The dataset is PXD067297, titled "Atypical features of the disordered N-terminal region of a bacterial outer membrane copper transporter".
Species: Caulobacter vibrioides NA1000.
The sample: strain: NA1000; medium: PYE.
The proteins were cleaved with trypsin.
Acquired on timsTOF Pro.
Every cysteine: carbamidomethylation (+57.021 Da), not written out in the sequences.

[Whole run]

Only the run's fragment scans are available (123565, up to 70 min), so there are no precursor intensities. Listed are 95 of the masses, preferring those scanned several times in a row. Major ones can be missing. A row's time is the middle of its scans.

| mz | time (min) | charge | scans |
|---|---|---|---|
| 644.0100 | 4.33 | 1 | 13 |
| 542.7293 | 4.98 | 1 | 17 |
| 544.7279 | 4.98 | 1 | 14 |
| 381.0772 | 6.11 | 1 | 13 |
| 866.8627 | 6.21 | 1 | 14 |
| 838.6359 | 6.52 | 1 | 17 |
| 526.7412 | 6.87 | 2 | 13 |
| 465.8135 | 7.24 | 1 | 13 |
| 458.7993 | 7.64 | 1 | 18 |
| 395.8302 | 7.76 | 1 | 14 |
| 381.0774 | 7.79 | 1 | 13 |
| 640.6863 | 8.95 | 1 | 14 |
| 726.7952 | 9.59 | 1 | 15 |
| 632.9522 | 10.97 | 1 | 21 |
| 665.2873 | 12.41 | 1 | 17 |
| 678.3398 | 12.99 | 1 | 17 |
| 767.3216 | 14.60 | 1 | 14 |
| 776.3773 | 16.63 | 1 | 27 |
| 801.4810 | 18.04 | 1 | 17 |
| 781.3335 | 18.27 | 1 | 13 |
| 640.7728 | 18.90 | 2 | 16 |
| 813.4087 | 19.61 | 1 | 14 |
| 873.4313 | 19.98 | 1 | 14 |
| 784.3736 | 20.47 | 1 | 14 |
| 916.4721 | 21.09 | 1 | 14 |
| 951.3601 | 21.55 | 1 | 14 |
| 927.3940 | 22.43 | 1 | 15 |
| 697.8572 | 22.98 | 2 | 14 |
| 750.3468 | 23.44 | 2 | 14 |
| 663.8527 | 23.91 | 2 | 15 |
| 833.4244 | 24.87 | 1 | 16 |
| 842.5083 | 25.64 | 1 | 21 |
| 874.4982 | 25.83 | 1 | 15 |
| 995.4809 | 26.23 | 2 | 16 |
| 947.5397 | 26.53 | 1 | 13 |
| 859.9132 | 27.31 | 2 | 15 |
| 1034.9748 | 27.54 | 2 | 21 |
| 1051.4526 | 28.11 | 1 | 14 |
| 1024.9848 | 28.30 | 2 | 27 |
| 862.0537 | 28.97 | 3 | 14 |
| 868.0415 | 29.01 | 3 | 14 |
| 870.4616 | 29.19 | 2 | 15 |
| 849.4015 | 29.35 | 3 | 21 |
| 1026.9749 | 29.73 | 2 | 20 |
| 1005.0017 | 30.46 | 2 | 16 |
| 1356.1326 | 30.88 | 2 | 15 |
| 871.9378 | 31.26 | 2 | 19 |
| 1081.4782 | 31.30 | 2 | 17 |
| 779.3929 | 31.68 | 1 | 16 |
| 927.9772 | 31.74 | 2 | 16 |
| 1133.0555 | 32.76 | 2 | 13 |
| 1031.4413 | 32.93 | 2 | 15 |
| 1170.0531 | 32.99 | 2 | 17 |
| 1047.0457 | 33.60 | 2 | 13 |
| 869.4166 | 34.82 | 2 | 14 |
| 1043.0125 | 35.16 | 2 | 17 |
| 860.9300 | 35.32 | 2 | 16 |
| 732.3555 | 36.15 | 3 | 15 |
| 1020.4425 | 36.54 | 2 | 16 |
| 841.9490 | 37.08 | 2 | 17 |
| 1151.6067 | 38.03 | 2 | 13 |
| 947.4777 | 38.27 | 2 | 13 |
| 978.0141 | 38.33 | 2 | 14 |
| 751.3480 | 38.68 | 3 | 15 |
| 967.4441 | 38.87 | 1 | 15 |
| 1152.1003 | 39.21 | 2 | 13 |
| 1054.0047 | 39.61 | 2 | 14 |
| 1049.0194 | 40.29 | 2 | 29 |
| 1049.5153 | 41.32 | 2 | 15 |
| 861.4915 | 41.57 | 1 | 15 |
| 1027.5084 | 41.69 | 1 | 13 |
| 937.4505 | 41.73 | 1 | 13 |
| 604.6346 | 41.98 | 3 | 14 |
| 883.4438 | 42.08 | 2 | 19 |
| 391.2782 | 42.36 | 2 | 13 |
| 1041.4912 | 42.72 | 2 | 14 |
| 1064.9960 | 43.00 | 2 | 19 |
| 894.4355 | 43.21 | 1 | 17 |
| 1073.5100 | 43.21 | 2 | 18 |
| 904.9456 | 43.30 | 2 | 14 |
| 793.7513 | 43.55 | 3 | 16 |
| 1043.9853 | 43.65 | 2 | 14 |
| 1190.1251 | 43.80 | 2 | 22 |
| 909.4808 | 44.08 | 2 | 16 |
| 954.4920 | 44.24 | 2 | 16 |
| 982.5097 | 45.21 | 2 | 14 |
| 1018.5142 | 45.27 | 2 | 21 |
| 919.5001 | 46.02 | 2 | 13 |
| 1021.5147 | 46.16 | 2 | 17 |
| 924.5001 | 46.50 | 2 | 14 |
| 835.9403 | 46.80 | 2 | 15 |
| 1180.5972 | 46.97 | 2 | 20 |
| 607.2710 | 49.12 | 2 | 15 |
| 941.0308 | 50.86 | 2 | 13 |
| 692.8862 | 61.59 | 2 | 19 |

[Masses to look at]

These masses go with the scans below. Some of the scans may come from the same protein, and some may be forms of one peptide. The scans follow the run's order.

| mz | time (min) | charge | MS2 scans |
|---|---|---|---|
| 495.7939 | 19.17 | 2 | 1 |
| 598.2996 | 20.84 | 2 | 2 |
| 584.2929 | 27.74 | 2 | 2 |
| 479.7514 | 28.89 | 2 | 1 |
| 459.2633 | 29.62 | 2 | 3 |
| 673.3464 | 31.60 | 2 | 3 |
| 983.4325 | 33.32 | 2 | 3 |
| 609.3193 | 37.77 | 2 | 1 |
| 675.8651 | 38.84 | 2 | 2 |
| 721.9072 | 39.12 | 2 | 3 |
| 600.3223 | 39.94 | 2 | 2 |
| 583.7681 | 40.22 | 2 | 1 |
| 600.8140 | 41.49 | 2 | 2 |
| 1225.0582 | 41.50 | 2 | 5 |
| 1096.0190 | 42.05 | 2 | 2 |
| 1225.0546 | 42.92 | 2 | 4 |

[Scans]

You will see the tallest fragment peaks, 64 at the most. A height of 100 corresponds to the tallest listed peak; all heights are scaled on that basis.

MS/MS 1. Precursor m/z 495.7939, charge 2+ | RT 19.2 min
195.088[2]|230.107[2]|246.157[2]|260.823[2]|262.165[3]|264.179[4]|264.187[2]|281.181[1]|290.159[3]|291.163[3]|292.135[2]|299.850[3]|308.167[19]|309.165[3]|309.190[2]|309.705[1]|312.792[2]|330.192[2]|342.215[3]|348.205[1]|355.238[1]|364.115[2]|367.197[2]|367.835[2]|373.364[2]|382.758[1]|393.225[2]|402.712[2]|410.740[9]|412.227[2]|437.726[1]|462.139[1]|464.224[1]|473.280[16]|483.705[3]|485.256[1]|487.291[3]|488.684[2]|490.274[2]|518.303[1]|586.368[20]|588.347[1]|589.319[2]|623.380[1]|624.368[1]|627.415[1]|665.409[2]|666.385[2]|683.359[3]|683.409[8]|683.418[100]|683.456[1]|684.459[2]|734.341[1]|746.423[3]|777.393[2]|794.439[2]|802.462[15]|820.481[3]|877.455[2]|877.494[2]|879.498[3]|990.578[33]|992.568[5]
Peptide: IGHPIAVAGR (0.99)
Protein: Uncharacterized protein (CCNA_03063, A0A0H3CAN2)
Interpreted peaks: 195.088 = int. GH, 290.159 = b3-H2O, 308.167 = b3, 342.215 = y7 2+, 410.740 = y8 2+, 473.280 = y5, 487.291 = precursor-NH3 2+, 518.303 = b5, 586.368 = y6, 666.385 = y7-NH3, 683.418 = y7, 820.481 = y8, 877.494 = y9, 990.578 = precursor

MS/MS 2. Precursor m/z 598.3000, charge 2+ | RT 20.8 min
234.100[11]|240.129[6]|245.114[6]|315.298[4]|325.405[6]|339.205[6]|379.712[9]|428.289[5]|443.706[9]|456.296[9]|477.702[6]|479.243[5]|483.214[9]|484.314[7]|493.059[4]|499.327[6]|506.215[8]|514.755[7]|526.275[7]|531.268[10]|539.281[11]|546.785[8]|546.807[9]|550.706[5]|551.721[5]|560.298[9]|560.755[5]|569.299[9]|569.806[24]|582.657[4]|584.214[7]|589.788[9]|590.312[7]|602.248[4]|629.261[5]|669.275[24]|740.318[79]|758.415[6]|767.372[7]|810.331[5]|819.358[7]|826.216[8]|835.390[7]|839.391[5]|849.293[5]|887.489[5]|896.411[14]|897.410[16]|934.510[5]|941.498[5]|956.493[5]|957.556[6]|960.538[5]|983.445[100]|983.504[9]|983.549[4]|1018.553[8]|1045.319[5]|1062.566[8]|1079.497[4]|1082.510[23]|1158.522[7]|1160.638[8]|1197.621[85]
Peptide: IVSGVAYSRDE (0.99)
Protein: Aspartokinase (CCNA_00886, A0A0H3C6R1)
Interpreted peaks: 339.205 = b4-H2O, 483.214 = y9-H2O 2+, 506.215 = y4, 589.788 = precursor-NH3 2+, 669.275 = y5, 740.318 = y6, 839.391 = y7, 896.411 = y8, 983.445 = y9, 1082.510 = y10

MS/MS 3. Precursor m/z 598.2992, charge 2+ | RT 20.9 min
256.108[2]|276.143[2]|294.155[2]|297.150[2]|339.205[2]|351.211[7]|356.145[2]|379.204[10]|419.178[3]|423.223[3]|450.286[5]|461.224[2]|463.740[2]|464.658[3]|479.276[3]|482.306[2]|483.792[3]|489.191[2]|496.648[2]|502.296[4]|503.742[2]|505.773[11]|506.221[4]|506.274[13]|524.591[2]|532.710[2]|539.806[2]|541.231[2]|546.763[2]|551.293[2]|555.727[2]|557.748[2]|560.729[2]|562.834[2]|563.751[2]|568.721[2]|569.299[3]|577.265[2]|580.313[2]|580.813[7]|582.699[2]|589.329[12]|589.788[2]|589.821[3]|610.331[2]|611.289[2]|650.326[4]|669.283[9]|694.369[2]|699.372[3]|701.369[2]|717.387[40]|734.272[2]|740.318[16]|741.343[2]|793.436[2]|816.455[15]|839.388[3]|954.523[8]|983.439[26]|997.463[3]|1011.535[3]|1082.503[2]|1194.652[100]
The same precursor as scan 2 and at about the same time. Shared peaks include scan 2's y4, y5, y6, y7, y9 and y10.
Peptide: IVSGVAYSRDE (0.99)
Protein: Aspartokinase (CCNA_00886, A0A0H3C6R1)
Interpreted peaks: 339.205 = b4-H2O, 489.191 = y4-NH3, 506.221 = y4, 589.788 = precursor-NH3 2+, 669.283 = y5, 740.318 = y6, 839.388 = y7, 983.439 = y9, 1082.503 = y10

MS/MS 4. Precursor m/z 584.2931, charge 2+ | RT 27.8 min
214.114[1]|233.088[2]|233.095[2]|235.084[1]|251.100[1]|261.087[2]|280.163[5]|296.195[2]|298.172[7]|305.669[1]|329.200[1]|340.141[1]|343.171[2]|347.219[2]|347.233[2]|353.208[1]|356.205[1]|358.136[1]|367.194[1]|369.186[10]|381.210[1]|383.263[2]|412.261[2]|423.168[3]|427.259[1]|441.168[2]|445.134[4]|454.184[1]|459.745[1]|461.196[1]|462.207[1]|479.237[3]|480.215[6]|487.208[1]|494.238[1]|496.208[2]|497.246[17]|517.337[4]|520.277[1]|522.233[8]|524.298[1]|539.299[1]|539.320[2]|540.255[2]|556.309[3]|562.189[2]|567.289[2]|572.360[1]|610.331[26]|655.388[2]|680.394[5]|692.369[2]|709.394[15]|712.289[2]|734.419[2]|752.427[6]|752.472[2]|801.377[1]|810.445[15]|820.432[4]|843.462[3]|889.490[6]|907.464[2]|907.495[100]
Peptide: EMPTVIQGGVH (0.99)
Protein: Phosphoribosylaminoimidazole-succinocarboxamide synthase 1 (purC1, Q9A5F9)
Interpreted peaks: 233.095 = a2, 261.087 = b2, 305.669 = y6 2+, 358.136 = b3, 369.186 = y4, 480.215 = y5-NH3, 497.246 = y5, 539.320 = int. PTVIQ, 540.255 = b5-H2O, 610.331 = y6, 692.369 = y7-NH3, 709.394 = y7, 810.445 = y8, 889.490 = y9-H2O, 907.495 = y9

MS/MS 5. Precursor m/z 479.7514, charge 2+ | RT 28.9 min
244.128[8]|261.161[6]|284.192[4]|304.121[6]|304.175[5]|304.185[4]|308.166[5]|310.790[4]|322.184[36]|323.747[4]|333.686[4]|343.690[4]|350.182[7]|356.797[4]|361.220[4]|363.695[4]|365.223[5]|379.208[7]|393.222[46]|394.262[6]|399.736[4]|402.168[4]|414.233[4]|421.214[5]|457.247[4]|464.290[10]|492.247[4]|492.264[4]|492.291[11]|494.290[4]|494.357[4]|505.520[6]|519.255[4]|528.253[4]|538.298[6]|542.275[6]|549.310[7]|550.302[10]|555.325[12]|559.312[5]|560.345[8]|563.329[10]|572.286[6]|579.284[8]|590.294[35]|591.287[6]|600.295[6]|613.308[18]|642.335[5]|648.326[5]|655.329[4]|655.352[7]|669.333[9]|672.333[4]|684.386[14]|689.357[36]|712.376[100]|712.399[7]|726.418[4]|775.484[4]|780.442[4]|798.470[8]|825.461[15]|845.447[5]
Peptide: ALHAVYGLD (0.95)
Protein: Aspartokinase (CCNA_00886, A0A0H3C6R1)
Interpreted peaks: 304.175 = b3-H2O, 322.184 = b3, 393.222 = b4, 492.291 = b5, 655.352 = b6, 712.376 = b7, 825.461 = b8

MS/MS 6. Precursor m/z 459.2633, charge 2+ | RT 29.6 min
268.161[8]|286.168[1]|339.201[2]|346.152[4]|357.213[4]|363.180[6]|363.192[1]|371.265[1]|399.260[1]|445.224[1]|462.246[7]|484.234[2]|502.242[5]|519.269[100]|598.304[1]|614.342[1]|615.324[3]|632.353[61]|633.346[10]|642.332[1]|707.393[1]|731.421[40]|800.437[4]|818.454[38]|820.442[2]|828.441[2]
Peptide: VSVIGVGMR (0.99)
Protein: Aspartokinase (CCNA_00886, A0A0H3C6R1)
Interpreted peaks: 346.152 = y3-NH3, 357.213 = int. SVIG, 363.180 = y3, 371.265 = a4, 399.260 = b4, 445.224 = y4-NH3, 462.246 = y4, 502.242 = y5-NH3, 519.269 = y5, 615.324 = y6-NH3, 632.353 = y6, 731.421 = y7, 800.437 = y8-H2O, 818.454 = y8

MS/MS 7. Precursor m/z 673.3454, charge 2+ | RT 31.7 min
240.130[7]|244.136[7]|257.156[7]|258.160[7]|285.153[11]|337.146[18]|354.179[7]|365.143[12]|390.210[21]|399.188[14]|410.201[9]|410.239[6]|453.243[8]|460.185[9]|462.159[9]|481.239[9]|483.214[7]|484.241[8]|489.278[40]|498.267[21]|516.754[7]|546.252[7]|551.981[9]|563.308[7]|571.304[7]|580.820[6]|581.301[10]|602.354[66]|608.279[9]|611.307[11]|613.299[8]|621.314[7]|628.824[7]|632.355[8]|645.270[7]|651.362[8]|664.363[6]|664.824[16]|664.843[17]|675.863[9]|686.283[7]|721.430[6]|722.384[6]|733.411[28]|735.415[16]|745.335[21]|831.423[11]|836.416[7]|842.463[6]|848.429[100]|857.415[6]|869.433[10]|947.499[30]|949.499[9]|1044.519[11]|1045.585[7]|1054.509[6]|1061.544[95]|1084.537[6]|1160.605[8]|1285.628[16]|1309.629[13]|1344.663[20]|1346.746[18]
Peptide: ANVNVDMIVQSR (0.99)
Protein: Aspartokinase (CCNA_00886, A0A0H3C6R1)
Interpreted peaks: 244.136 = y2-H2O, 257.156 = a3, 285.153 = b3, 390.210 = y3, 460.185 = int. NVDM, 481.239 = b5-NH3, 489.278 = y4, 498.267 = b5, 602.354 = y5, 613.299 = b6, 628.824 = y11-H2O 2+, 664.843 = precursor-NH3 2+, 733.411 = y6, 848.429 = y7, 857.415 = b8, 947.499 = y8, 1044.519 = y9-NH3, 1061.544 = y9, 1084.537 = b10, 1160.605 = y10

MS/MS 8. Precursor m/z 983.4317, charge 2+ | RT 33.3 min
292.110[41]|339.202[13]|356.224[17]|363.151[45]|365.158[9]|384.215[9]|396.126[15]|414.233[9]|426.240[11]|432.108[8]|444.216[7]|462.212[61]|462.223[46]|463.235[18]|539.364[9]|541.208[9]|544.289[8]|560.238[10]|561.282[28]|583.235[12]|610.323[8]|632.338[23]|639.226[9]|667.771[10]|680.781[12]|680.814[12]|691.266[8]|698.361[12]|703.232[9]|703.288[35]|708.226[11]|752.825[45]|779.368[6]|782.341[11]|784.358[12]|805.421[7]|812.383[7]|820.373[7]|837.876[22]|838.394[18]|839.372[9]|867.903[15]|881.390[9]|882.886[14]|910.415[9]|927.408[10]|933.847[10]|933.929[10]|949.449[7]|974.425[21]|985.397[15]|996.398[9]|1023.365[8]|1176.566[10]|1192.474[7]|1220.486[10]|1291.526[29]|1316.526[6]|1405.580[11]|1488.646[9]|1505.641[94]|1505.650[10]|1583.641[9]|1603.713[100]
Peptide: AAAGLPESDDEYDAVVASGE (0.90)
Protein: Aspartokinase (CCNA_00886, A0A0H3C6R1)
Interpreted peaks: 292.110 = y3, 339.202 = int. AGLP, 363.151 = y4, 444.216 = y5-H2O, 462.223 = y5, 561.282 = y6, 610.323 = b7, 632.338 = y7, 812.383 = b9, 910.415 = y9, 927.408 = b10, 974.425 = precursor-H2O 2+, 1316.526 = b13-H2O, 1405.580 = b14, 1603.713 = b16

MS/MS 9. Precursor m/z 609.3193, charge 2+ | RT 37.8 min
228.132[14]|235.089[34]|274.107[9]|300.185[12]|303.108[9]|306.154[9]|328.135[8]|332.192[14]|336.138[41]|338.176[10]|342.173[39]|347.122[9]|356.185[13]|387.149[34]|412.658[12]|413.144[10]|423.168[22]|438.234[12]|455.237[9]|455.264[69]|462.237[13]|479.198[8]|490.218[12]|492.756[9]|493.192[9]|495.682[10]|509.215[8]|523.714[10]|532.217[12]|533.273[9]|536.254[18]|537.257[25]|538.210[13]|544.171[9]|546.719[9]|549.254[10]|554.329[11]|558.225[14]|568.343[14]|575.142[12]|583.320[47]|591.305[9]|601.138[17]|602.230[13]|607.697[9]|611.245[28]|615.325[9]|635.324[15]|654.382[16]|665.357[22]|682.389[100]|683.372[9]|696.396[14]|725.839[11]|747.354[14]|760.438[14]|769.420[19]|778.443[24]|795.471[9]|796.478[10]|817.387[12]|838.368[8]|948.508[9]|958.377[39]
Peptide: NINIQVISTSE (0.99)
Protein: Aspartokinase (CCNA_00886, A0A0H3C6R1)
Interpreted peaks: 228.132 = b2, 235.089 = y2, 336.138 = y3, 342.173 = b3, 423.168 = y4, 438.234 = b4-NH3, 455.264 = b4, 536.254 = y5, 583.320 = b5, 635.324 = y6, 665.357 = b6-NH3, 682.389 = b6, 778.443 = b7-NH3, 795.471 = b7

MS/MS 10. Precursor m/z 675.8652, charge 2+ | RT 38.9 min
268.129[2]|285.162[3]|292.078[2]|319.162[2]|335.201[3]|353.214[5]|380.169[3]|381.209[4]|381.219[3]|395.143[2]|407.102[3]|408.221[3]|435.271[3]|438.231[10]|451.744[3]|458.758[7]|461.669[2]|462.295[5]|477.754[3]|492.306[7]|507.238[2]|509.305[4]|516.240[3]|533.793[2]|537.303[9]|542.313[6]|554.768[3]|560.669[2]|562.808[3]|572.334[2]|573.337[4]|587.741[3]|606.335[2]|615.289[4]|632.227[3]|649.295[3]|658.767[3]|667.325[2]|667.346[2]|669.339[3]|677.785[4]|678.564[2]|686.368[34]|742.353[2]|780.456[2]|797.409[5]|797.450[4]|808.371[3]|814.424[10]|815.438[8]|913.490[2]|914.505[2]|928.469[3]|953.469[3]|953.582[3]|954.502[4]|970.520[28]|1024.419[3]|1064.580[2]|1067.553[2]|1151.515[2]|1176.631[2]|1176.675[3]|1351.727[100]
Peptide: LN[-17.0265]GIGVQNHFIR (0.70)
Protein: Phosphoribosylaminoimidazole-succinocarboxamide synthase 1 (purC1, Q9A5F9), if the peptide is right
Interpreted peaks: 268.129 = b3, 380.169 = int. QNH, 381.209 = b4, 435.271 = y3, 438.231 = b5, 509.305 = a6, 533.793 = y9-NH3 2+, 537.303 = b6, 542.313 = y9 2+, 572.334 = y4, 667.346 = precursor-NH3 2+, 669.339 = y5-NH3, 686.368 = y5, 797.409 = y6-NH3, 814.424 = y6, 913.490 = y7, 970.520 = y8, 1176.631 = b11

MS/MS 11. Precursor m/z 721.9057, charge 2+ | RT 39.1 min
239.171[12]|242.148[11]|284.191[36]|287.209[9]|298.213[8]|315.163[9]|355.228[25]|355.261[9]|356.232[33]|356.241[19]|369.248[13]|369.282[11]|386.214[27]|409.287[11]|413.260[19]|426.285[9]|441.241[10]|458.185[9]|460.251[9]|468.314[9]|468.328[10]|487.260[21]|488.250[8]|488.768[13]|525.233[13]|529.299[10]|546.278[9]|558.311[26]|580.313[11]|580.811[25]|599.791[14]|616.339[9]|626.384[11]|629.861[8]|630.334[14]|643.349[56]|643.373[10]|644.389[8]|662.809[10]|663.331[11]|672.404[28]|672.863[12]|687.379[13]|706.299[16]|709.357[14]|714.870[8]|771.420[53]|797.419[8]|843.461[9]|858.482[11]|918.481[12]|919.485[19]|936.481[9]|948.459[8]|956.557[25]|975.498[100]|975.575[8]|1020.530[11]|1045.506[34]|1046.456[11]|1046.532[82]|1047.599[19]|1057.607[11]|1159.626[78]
Peptide: IAVIAGFQGVTPNR (0.99)
Protein: Aspartokinase (CCNA_00886, A0A0H3C6R1)
Interpreted peaks: 242.148 = int. IAG, 284.191 = b3, 386.214 = y3, 468.314 = b5, 487.260 = y4, 488.250 = y9 2+, 580.313 = y11 2+, 629.861 = y12 2+, 643.349 = y6, 672.404 = b7, 771.420 = y7, 918.481 = y8, 956.557 = b10, 975.498 = y9, 1046.532 = y10, 1057.607 = b11, 1159.626 = y11

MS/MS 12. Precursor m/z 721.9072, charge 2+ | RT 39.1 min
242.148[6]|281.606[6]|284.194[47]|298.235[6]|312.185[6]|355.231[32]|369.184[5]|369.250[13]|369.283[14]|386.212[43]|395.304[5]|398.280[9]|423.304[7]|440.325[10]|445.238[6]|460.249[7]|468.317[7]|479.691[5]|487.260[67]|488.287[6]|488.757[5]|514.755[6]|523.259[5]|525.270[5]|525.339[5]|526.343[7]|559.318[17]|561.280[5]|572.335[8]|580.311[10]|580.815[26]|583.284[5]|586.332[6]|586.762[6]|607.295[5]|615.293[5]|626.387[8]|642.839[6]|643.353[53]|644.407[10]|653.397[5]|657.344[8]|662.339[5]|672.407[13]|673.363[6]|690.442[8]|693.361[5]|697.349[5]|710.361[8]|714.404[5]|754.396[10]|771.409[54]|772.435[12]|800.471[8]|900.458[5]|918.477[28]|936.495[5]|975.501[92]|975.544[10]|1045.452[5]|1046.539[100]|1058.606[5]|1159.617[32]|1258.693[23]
Same precursor as scan 11 and at about the same time. The peaks in common include that scan's y4, y6, y7, y8, y9, y10, y11 and y11 2+.
Peptide: IAVIAGFQGVTPNR (0.99)
Protein: Aspartokinase (CCNA_00886, A0A0H3C6R1)
Interpreted peaks: 242.148 = int. IAG, 284.194 = b3, 355.231 = int. AVIA, 369.184 = y3-NH3, 386.212 = y3, 440.325 = a5, 468.317 = b5, 487.260 = y4, 525.339 = b6, 580.311 = y11 2+, 586.332 = y5, 643.353 = y6, 672.407 = b7, 754.396 = y7-NH3, 771.409 = y7, 800.471 = b8, 900.458 = y8-H2O, 918.477 = y8, 975.501 = y9, 1046.539 = y10, 1159.617 = y11, 1258.693 = y12

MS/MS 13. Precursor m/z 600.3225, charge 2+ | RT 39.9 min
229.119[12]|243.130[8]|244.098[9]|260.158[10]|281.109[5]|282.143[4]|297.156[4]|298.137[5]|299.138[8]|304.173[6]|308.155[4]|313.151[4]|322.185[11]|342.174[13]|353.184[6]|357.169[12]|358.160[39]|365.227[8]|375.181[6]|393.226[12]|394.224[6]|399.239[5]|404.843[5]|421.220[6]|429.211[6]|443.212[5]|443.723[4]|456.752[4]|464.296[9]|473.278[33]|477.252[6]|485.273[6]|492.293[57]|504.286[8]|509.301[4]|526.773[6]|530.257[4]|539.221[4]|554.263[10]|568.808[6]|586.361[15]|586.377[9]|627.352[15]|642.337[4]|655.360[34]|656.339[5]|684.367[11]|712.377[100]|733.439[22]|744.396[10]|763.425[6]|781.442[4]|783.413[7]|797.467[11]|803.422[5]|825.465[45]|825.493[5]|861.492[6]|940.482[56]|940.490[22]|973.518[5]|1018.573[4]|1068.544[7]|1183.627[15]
Against scan 5, the neutral mass is about 241.14 Da heavier. Shared peaks include that scan's b3, b4, b5, b6, b7 and b8.
Peptide: ALHAVYGLDQL (0.99)
Protein: Aspartokinase (CCNA_00886, A0A0H3C6R1)
Interpreted peaks: 229.119 = int. LD, 243.130 = y2-NH3, 260.158 = y2, 304.173 = b3-H2O, 322.185 = b3, 358.160 = y3-NH3, 365.227 = a4, 375.181 = y3, 393.226 = b4, 464.296 = a5, 492.293 = b5, 655.360 = b6, 712.377 = b7, 797.467 = a8, 825.465 = b8, 940.490 = b9, 1068.544 = b10

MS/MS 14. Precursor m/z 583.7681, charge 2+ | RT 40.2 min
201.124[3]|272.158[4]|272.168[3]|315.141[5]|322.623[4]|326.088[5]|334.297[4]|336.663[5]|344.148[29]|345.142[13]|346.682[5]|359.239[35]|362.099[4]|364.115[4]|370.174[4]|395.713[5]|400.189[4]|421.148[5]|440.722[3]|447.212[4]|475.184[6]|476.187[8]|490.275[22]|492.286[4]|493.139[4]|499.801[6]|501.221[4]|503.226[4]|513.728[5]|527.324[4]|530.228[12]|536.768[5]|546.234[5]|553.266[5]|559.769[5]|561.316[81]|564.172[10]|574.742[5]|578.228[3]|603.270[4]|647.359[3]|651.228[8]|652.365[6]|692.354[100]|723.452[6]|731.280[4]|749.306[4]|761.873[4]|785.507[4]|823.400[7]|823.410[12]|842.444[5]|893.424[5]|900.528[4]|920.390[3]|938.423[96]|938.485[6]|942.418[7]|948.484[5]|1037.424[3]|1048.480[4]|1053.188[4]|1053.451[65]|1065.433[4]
Peptide: IDDMMAMALR (0.99)
Protein: Phosphoribosylaminoimidazole-succinocarboxamide synthase 1 (purC1, Q9A5F9)
Interpreted peaks: 201.124 = a2, 344.148 = b3, 346.682 = y6 2+, 359.239 = y3, 362.099 = int. DDM, 475.184 = b4, 490.275 = y4, 493.139 = int. DDMM, 561.316 = y5, 692.354 = y6, 823.400 = y7, 938.423 = y8, 1053.451 = y9

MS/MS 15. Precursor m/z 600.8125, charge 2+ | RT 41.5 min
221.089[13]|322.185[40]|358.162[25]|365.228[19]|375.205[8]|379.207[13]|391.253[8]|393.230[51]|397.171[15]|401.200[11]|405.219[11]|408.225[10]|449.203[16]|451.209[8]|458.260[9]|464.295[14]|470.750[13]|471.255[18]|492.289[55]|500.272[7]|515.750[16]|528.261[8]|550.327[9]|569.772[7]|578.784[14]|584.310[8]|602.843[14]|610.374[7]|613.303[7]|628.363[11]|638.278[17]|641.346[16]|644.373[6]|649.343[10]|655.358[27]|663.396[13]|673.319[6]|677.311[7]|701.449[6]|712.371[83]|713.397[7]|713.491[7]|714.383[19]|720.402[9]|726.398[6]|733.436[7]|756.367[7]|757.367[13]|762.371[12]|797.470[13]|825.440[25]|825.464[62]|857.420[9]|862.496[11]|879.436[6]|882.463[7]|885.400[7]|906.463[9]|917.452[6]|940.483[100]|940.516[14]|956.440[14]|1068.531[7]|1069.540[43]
Relative to scan 13, this peptide measures about 0.98 Da heavier. Recurring here: scan 13's b3, b4, b5, b6, b7, b8 and b9. Shifted by that mass: scan 13's b10 to 1069.540.
Peptide: ALHAVYGLDQ[+0.9840]L (0.98)
Protein: Aspartokinase (CCNA_00886, A0A0H3C6R1)
Interpreted peaks: 322.185 = b3, 358.162 = y3-H2O, 365.228 = a4, 393.230 = b4, 449.203 = int. YGLD, 464.295 = a5, 470.750 = b9 2+, 492.289 = b5, 528.261 = y5-H2O, 655.358 = b6, 712.371 = b7, 797.470 = a8, 825.464 = b8, 879.436 = y8, 940.483 = b9, 1069.540 = b10

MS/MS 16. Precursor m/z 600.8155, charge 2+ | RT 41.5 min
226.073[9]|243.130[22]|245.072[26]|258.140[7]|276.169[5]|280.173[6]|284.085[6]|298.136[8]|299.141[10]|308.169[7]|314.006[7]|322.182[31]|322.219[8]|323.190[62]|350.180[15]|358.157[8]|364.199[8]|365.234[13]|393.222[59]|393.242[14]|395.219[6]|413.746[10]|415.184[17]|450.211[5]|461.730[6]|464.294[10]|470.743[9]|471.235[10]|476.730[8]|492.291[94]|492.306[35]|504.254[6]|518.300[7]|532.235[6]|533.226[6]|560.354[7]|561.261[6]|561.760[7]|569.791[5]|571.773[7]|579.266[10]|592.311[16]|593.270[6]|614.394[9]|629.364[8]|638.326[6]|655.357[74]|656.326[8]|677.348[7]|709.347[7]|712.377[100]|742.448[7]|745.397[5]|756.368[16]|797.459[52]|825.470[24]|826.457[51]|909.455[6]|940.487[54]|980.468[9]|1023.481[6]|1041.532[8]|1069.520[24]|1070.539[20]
The same precursor as scan 15 and at about the same time. The peaks in common include scan 15's b4, b5, b6, b7, b8, b9, b9 2+ and b10.
Peptide: ALHAVYGLDQ[+0.9840]L (0.99)
Protein: Aspartokinase (CCNA_00886, A0A0H3C6R1)
Interpreted peaks: 308.169 = int. HAV, 322.182 = b3, 358.157 = y3-H2O, 393.222 = b4, 415.184 = int. GLDQ[+0.9840], 464.294 = a5, 470.743 = b9 2+, 471.235 = int. HAVY, 492.291 = b5, 592.311 = precursor-NH3 2+, 655.357 = b6, 709.347 = y6, 712.377 = b7, 825.470 = b8, 940.487 = b9, 1041.532 = a10, 1069.520 = b10

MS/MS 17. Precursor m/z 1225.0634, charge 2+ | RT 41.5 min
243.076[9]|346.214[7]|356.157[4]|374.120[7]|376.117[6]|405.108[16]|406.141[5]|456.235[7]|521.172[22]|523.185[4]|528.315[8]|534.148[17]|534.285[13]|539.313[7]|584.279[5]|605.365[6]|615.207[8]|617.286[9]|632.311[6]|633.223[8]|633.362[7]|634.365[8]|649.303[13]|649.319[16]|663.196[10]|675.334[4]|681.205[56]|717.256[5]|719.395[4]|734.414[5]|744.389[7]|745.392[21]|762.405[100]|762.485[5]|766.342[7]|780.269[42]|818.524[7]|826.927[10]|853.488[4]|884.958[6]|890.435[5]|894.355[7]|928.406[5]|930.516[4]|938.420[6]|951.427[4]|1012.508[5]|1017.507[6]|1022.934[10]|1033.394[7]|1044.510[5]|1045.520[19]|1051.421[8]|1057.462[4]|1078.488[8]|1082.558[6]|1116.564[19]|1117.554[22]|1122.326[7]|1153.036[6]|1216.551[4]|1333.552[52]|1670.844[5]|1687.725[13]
Peptide: VLSSFVEPGEAPGQGTIVCDEEE (0.90)
Protein: Aspartokinase (CCNA_00886, A0A0H3C6R1)
Interpreted peaks: 374.120 = int. DEE, 405.108 = int. CDE, 406.141 = y3, 521.172 = y4, 534.148 = int. CDEE, 534.285 = b5, 605.365 = a6, 633.362 = b6, 663.196 = y5-H2O, 681.205 = y5, 744.389 = b7-H2O, 762.405 = b7, 780.269 = y6, 1033.394 = y9-H2O, 1045.520 = b10, 1051.421 = y9, 1116.564 = b11, 1216.551 = precursor-NH3 2+, 1333.552 = y12, 1687.725 = y16

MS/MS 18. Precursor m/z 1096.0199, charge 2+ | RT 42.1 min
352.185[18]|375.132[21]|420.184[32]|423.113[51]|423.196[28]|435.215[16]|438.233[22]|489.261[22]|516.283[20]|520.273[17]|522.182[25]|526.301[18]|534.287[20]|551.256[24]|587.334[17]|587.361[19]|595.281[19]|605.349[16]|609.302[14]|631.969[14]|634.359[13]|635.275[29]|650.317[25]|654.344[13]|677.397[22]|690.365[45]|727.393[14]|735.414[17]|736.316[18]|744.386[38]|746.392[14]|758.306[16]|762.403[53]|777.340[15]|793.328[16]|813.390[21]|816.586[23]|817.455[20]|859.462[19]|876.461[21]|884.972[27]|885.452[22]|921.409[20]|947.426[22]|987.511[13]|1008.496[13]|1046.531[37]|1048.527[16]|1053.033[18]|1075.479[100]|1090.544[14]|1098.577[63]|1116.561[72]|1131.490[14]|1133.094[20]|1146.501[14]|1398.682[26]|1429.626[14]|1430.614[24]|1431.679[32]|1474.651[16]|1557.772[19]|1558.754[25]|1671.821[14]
Against scan 17, the neutral mass is about 258.09 Da lighter. The peaks in common include that scan's b5, b7 and b11. Moved by the same mass: that scan's y5 to 423.113 (y3 here), y6 to 522.182 (y4 here), y9 to 793.328 (y7 here), y12 to 1075.479 (y10 here), y16 to 1429.626 (y14 here).
Peptide: VLSSFVEPGEAPGQGTIVCDE (0.99)
Protein: Aspartokinase (CCNA_00886, A0A0H3C6R1)
Interpreted peaks: 375.132 = int. VCD, 423.113 = y3, 516.283 = b5-H2O, 522.182 = y4, 534.287 = b5, 635.275 = y5, 736.316 = y6, 744.386 = b7-H2O, 762.403 = b7, 793.328 = y7, 859.462 = b8, 921.409 = y8, 1075.479 = y10, 1116.561 = b11, 1146.501 = y11, 1398.682 = b14, 1429.626 = y14

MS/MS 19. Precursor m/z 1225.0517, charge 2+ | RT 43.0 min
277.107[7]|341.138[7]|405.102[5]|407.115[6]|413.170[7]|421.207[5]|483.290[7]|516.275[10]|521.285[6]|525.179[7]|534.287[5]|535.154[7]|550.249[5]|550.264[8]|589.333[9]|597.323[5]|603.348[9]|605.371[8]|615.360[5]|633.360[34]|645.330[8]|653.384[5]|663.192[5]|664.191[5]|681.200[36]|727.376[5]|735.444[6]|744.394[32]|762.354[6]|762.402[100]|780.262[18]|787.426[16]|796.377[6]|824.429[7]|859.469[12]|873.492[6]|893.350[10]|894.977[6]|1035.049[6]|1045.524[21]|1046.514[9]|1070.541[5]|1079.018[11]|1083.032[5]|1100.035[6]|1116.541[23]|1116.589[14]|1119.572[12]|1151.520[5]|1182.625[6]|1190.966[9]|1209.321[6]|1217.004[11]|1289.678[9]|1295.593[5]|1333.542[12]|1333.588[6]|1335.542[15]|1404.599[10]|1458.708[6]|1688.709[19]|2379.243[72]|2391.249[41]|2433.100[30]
The same precursor as scan 17. Shared peaks include scan 17's b5, b6, b7, b10, b11, y5, y6 and y12.
Peptide: VLSSFVEPGEAPGQGTIVCDEEE (0.90)
Protein: Aspartokinase (CCNA_00886, A0A0H3C6R1)
Interpreted peaks: 277.107 = y2, 421.207 = int. SSFV, 516.275 = b5-H2O, 534.287 = b5, 615.360 = b6-H2O, 633.360 = b6, 663.192 = y5-H2O, 681.200 = y5, 744.394 = b7-H2O, 762.402 = b7, 780.262 = y6, 859.469 = b8, 893.350 = y7, 1045.524 = b10, 1116.541 = b11, 1333.542 = y12, 1404.599 = y13

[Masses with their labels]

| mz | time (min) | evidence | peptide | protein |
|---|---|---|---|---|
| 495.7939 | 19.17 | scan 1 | IGHPIAVAGR | Uncharacterized protein (A0A0H3CAN2) |
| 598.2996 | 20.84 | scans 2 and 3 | IVSGVAYSRDE | Aspartokinase (A0A0H3C6R1) |
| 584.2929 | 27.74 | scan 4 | EMPTVIQGGVH | purC1 |
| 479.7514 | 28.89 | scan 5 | ALHAVYGLD | Aspartokinase (A0A0H3C6R1) |
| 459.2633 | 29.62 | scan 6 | VSVIGVGMR | Aspartokinase (A0A0H3C6R1) |
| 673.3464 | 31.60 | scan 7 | ANVNVDMIVQSR | Aspartokinase (A0A0H3C6R1) |
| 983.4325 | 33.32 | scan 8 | AAAGLPESDDEYDAVVASGE | Aspartokinase (A0A0H3C6R1) |
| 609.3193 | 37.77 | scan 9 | NINIQVISTSE | Aspartokinase (A0A0H3C6R1) |
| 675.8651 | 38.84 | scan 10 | LN[-17.0265]GIGVQNHFIR (uncertain) | purC1, if the peptide is right |
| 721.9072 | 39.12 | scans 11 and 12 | IAVIAGFQGVTPNR | Aspartokinase (A0A0H3C6R1) |
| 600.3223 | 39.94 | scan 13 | ALHAVYGLDQL | Aspartokinase (A0A0H3C6R1) |
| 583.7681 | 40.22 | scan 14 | IDDMMAMALR | purC1 |
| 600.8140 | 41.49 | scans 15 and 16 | ALHAVYGLDQ[+0.9840]L | Aspartokinase (A0A0H3C6R1) |
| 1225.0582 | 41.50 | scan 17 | VLSSFVEPGEAPGQGTIVCDEEE | Aspartokinase (A0A0H3C6R1) |
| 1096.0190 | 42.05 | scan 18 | VLSSFVEPGEAPGQGTIVCDE | Aspartokinase (A0A0H3C6R1) |
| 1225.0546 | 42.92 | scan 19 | VLSSFVEPGEAPGQGTIVCDEEE | Aspartokinase (A0A0H3C6R1) |

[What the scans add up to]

- Scans 2, 3, 5, 6, 7, 8, 9, 11, 12, 13, 15, 16, 17, 18 and 19: 10 peptides of Aspartokinase (CCNA_00886, A0A0H3C6R1). These scans cover residues 60-79, 135-148, 232-254, 260-270, 295-306, 352-360, 377-387 and 405-415 of its 415 residues.
- Scans 4 and 14: 2 peptides of Phosphoribosylaminoimidazole-succinocarboxamide synthase 1 (purC1, Q9A5F9). These scans cover residues 149-158 and 242-252 of its 252 residues. Scan 10 may belong here too.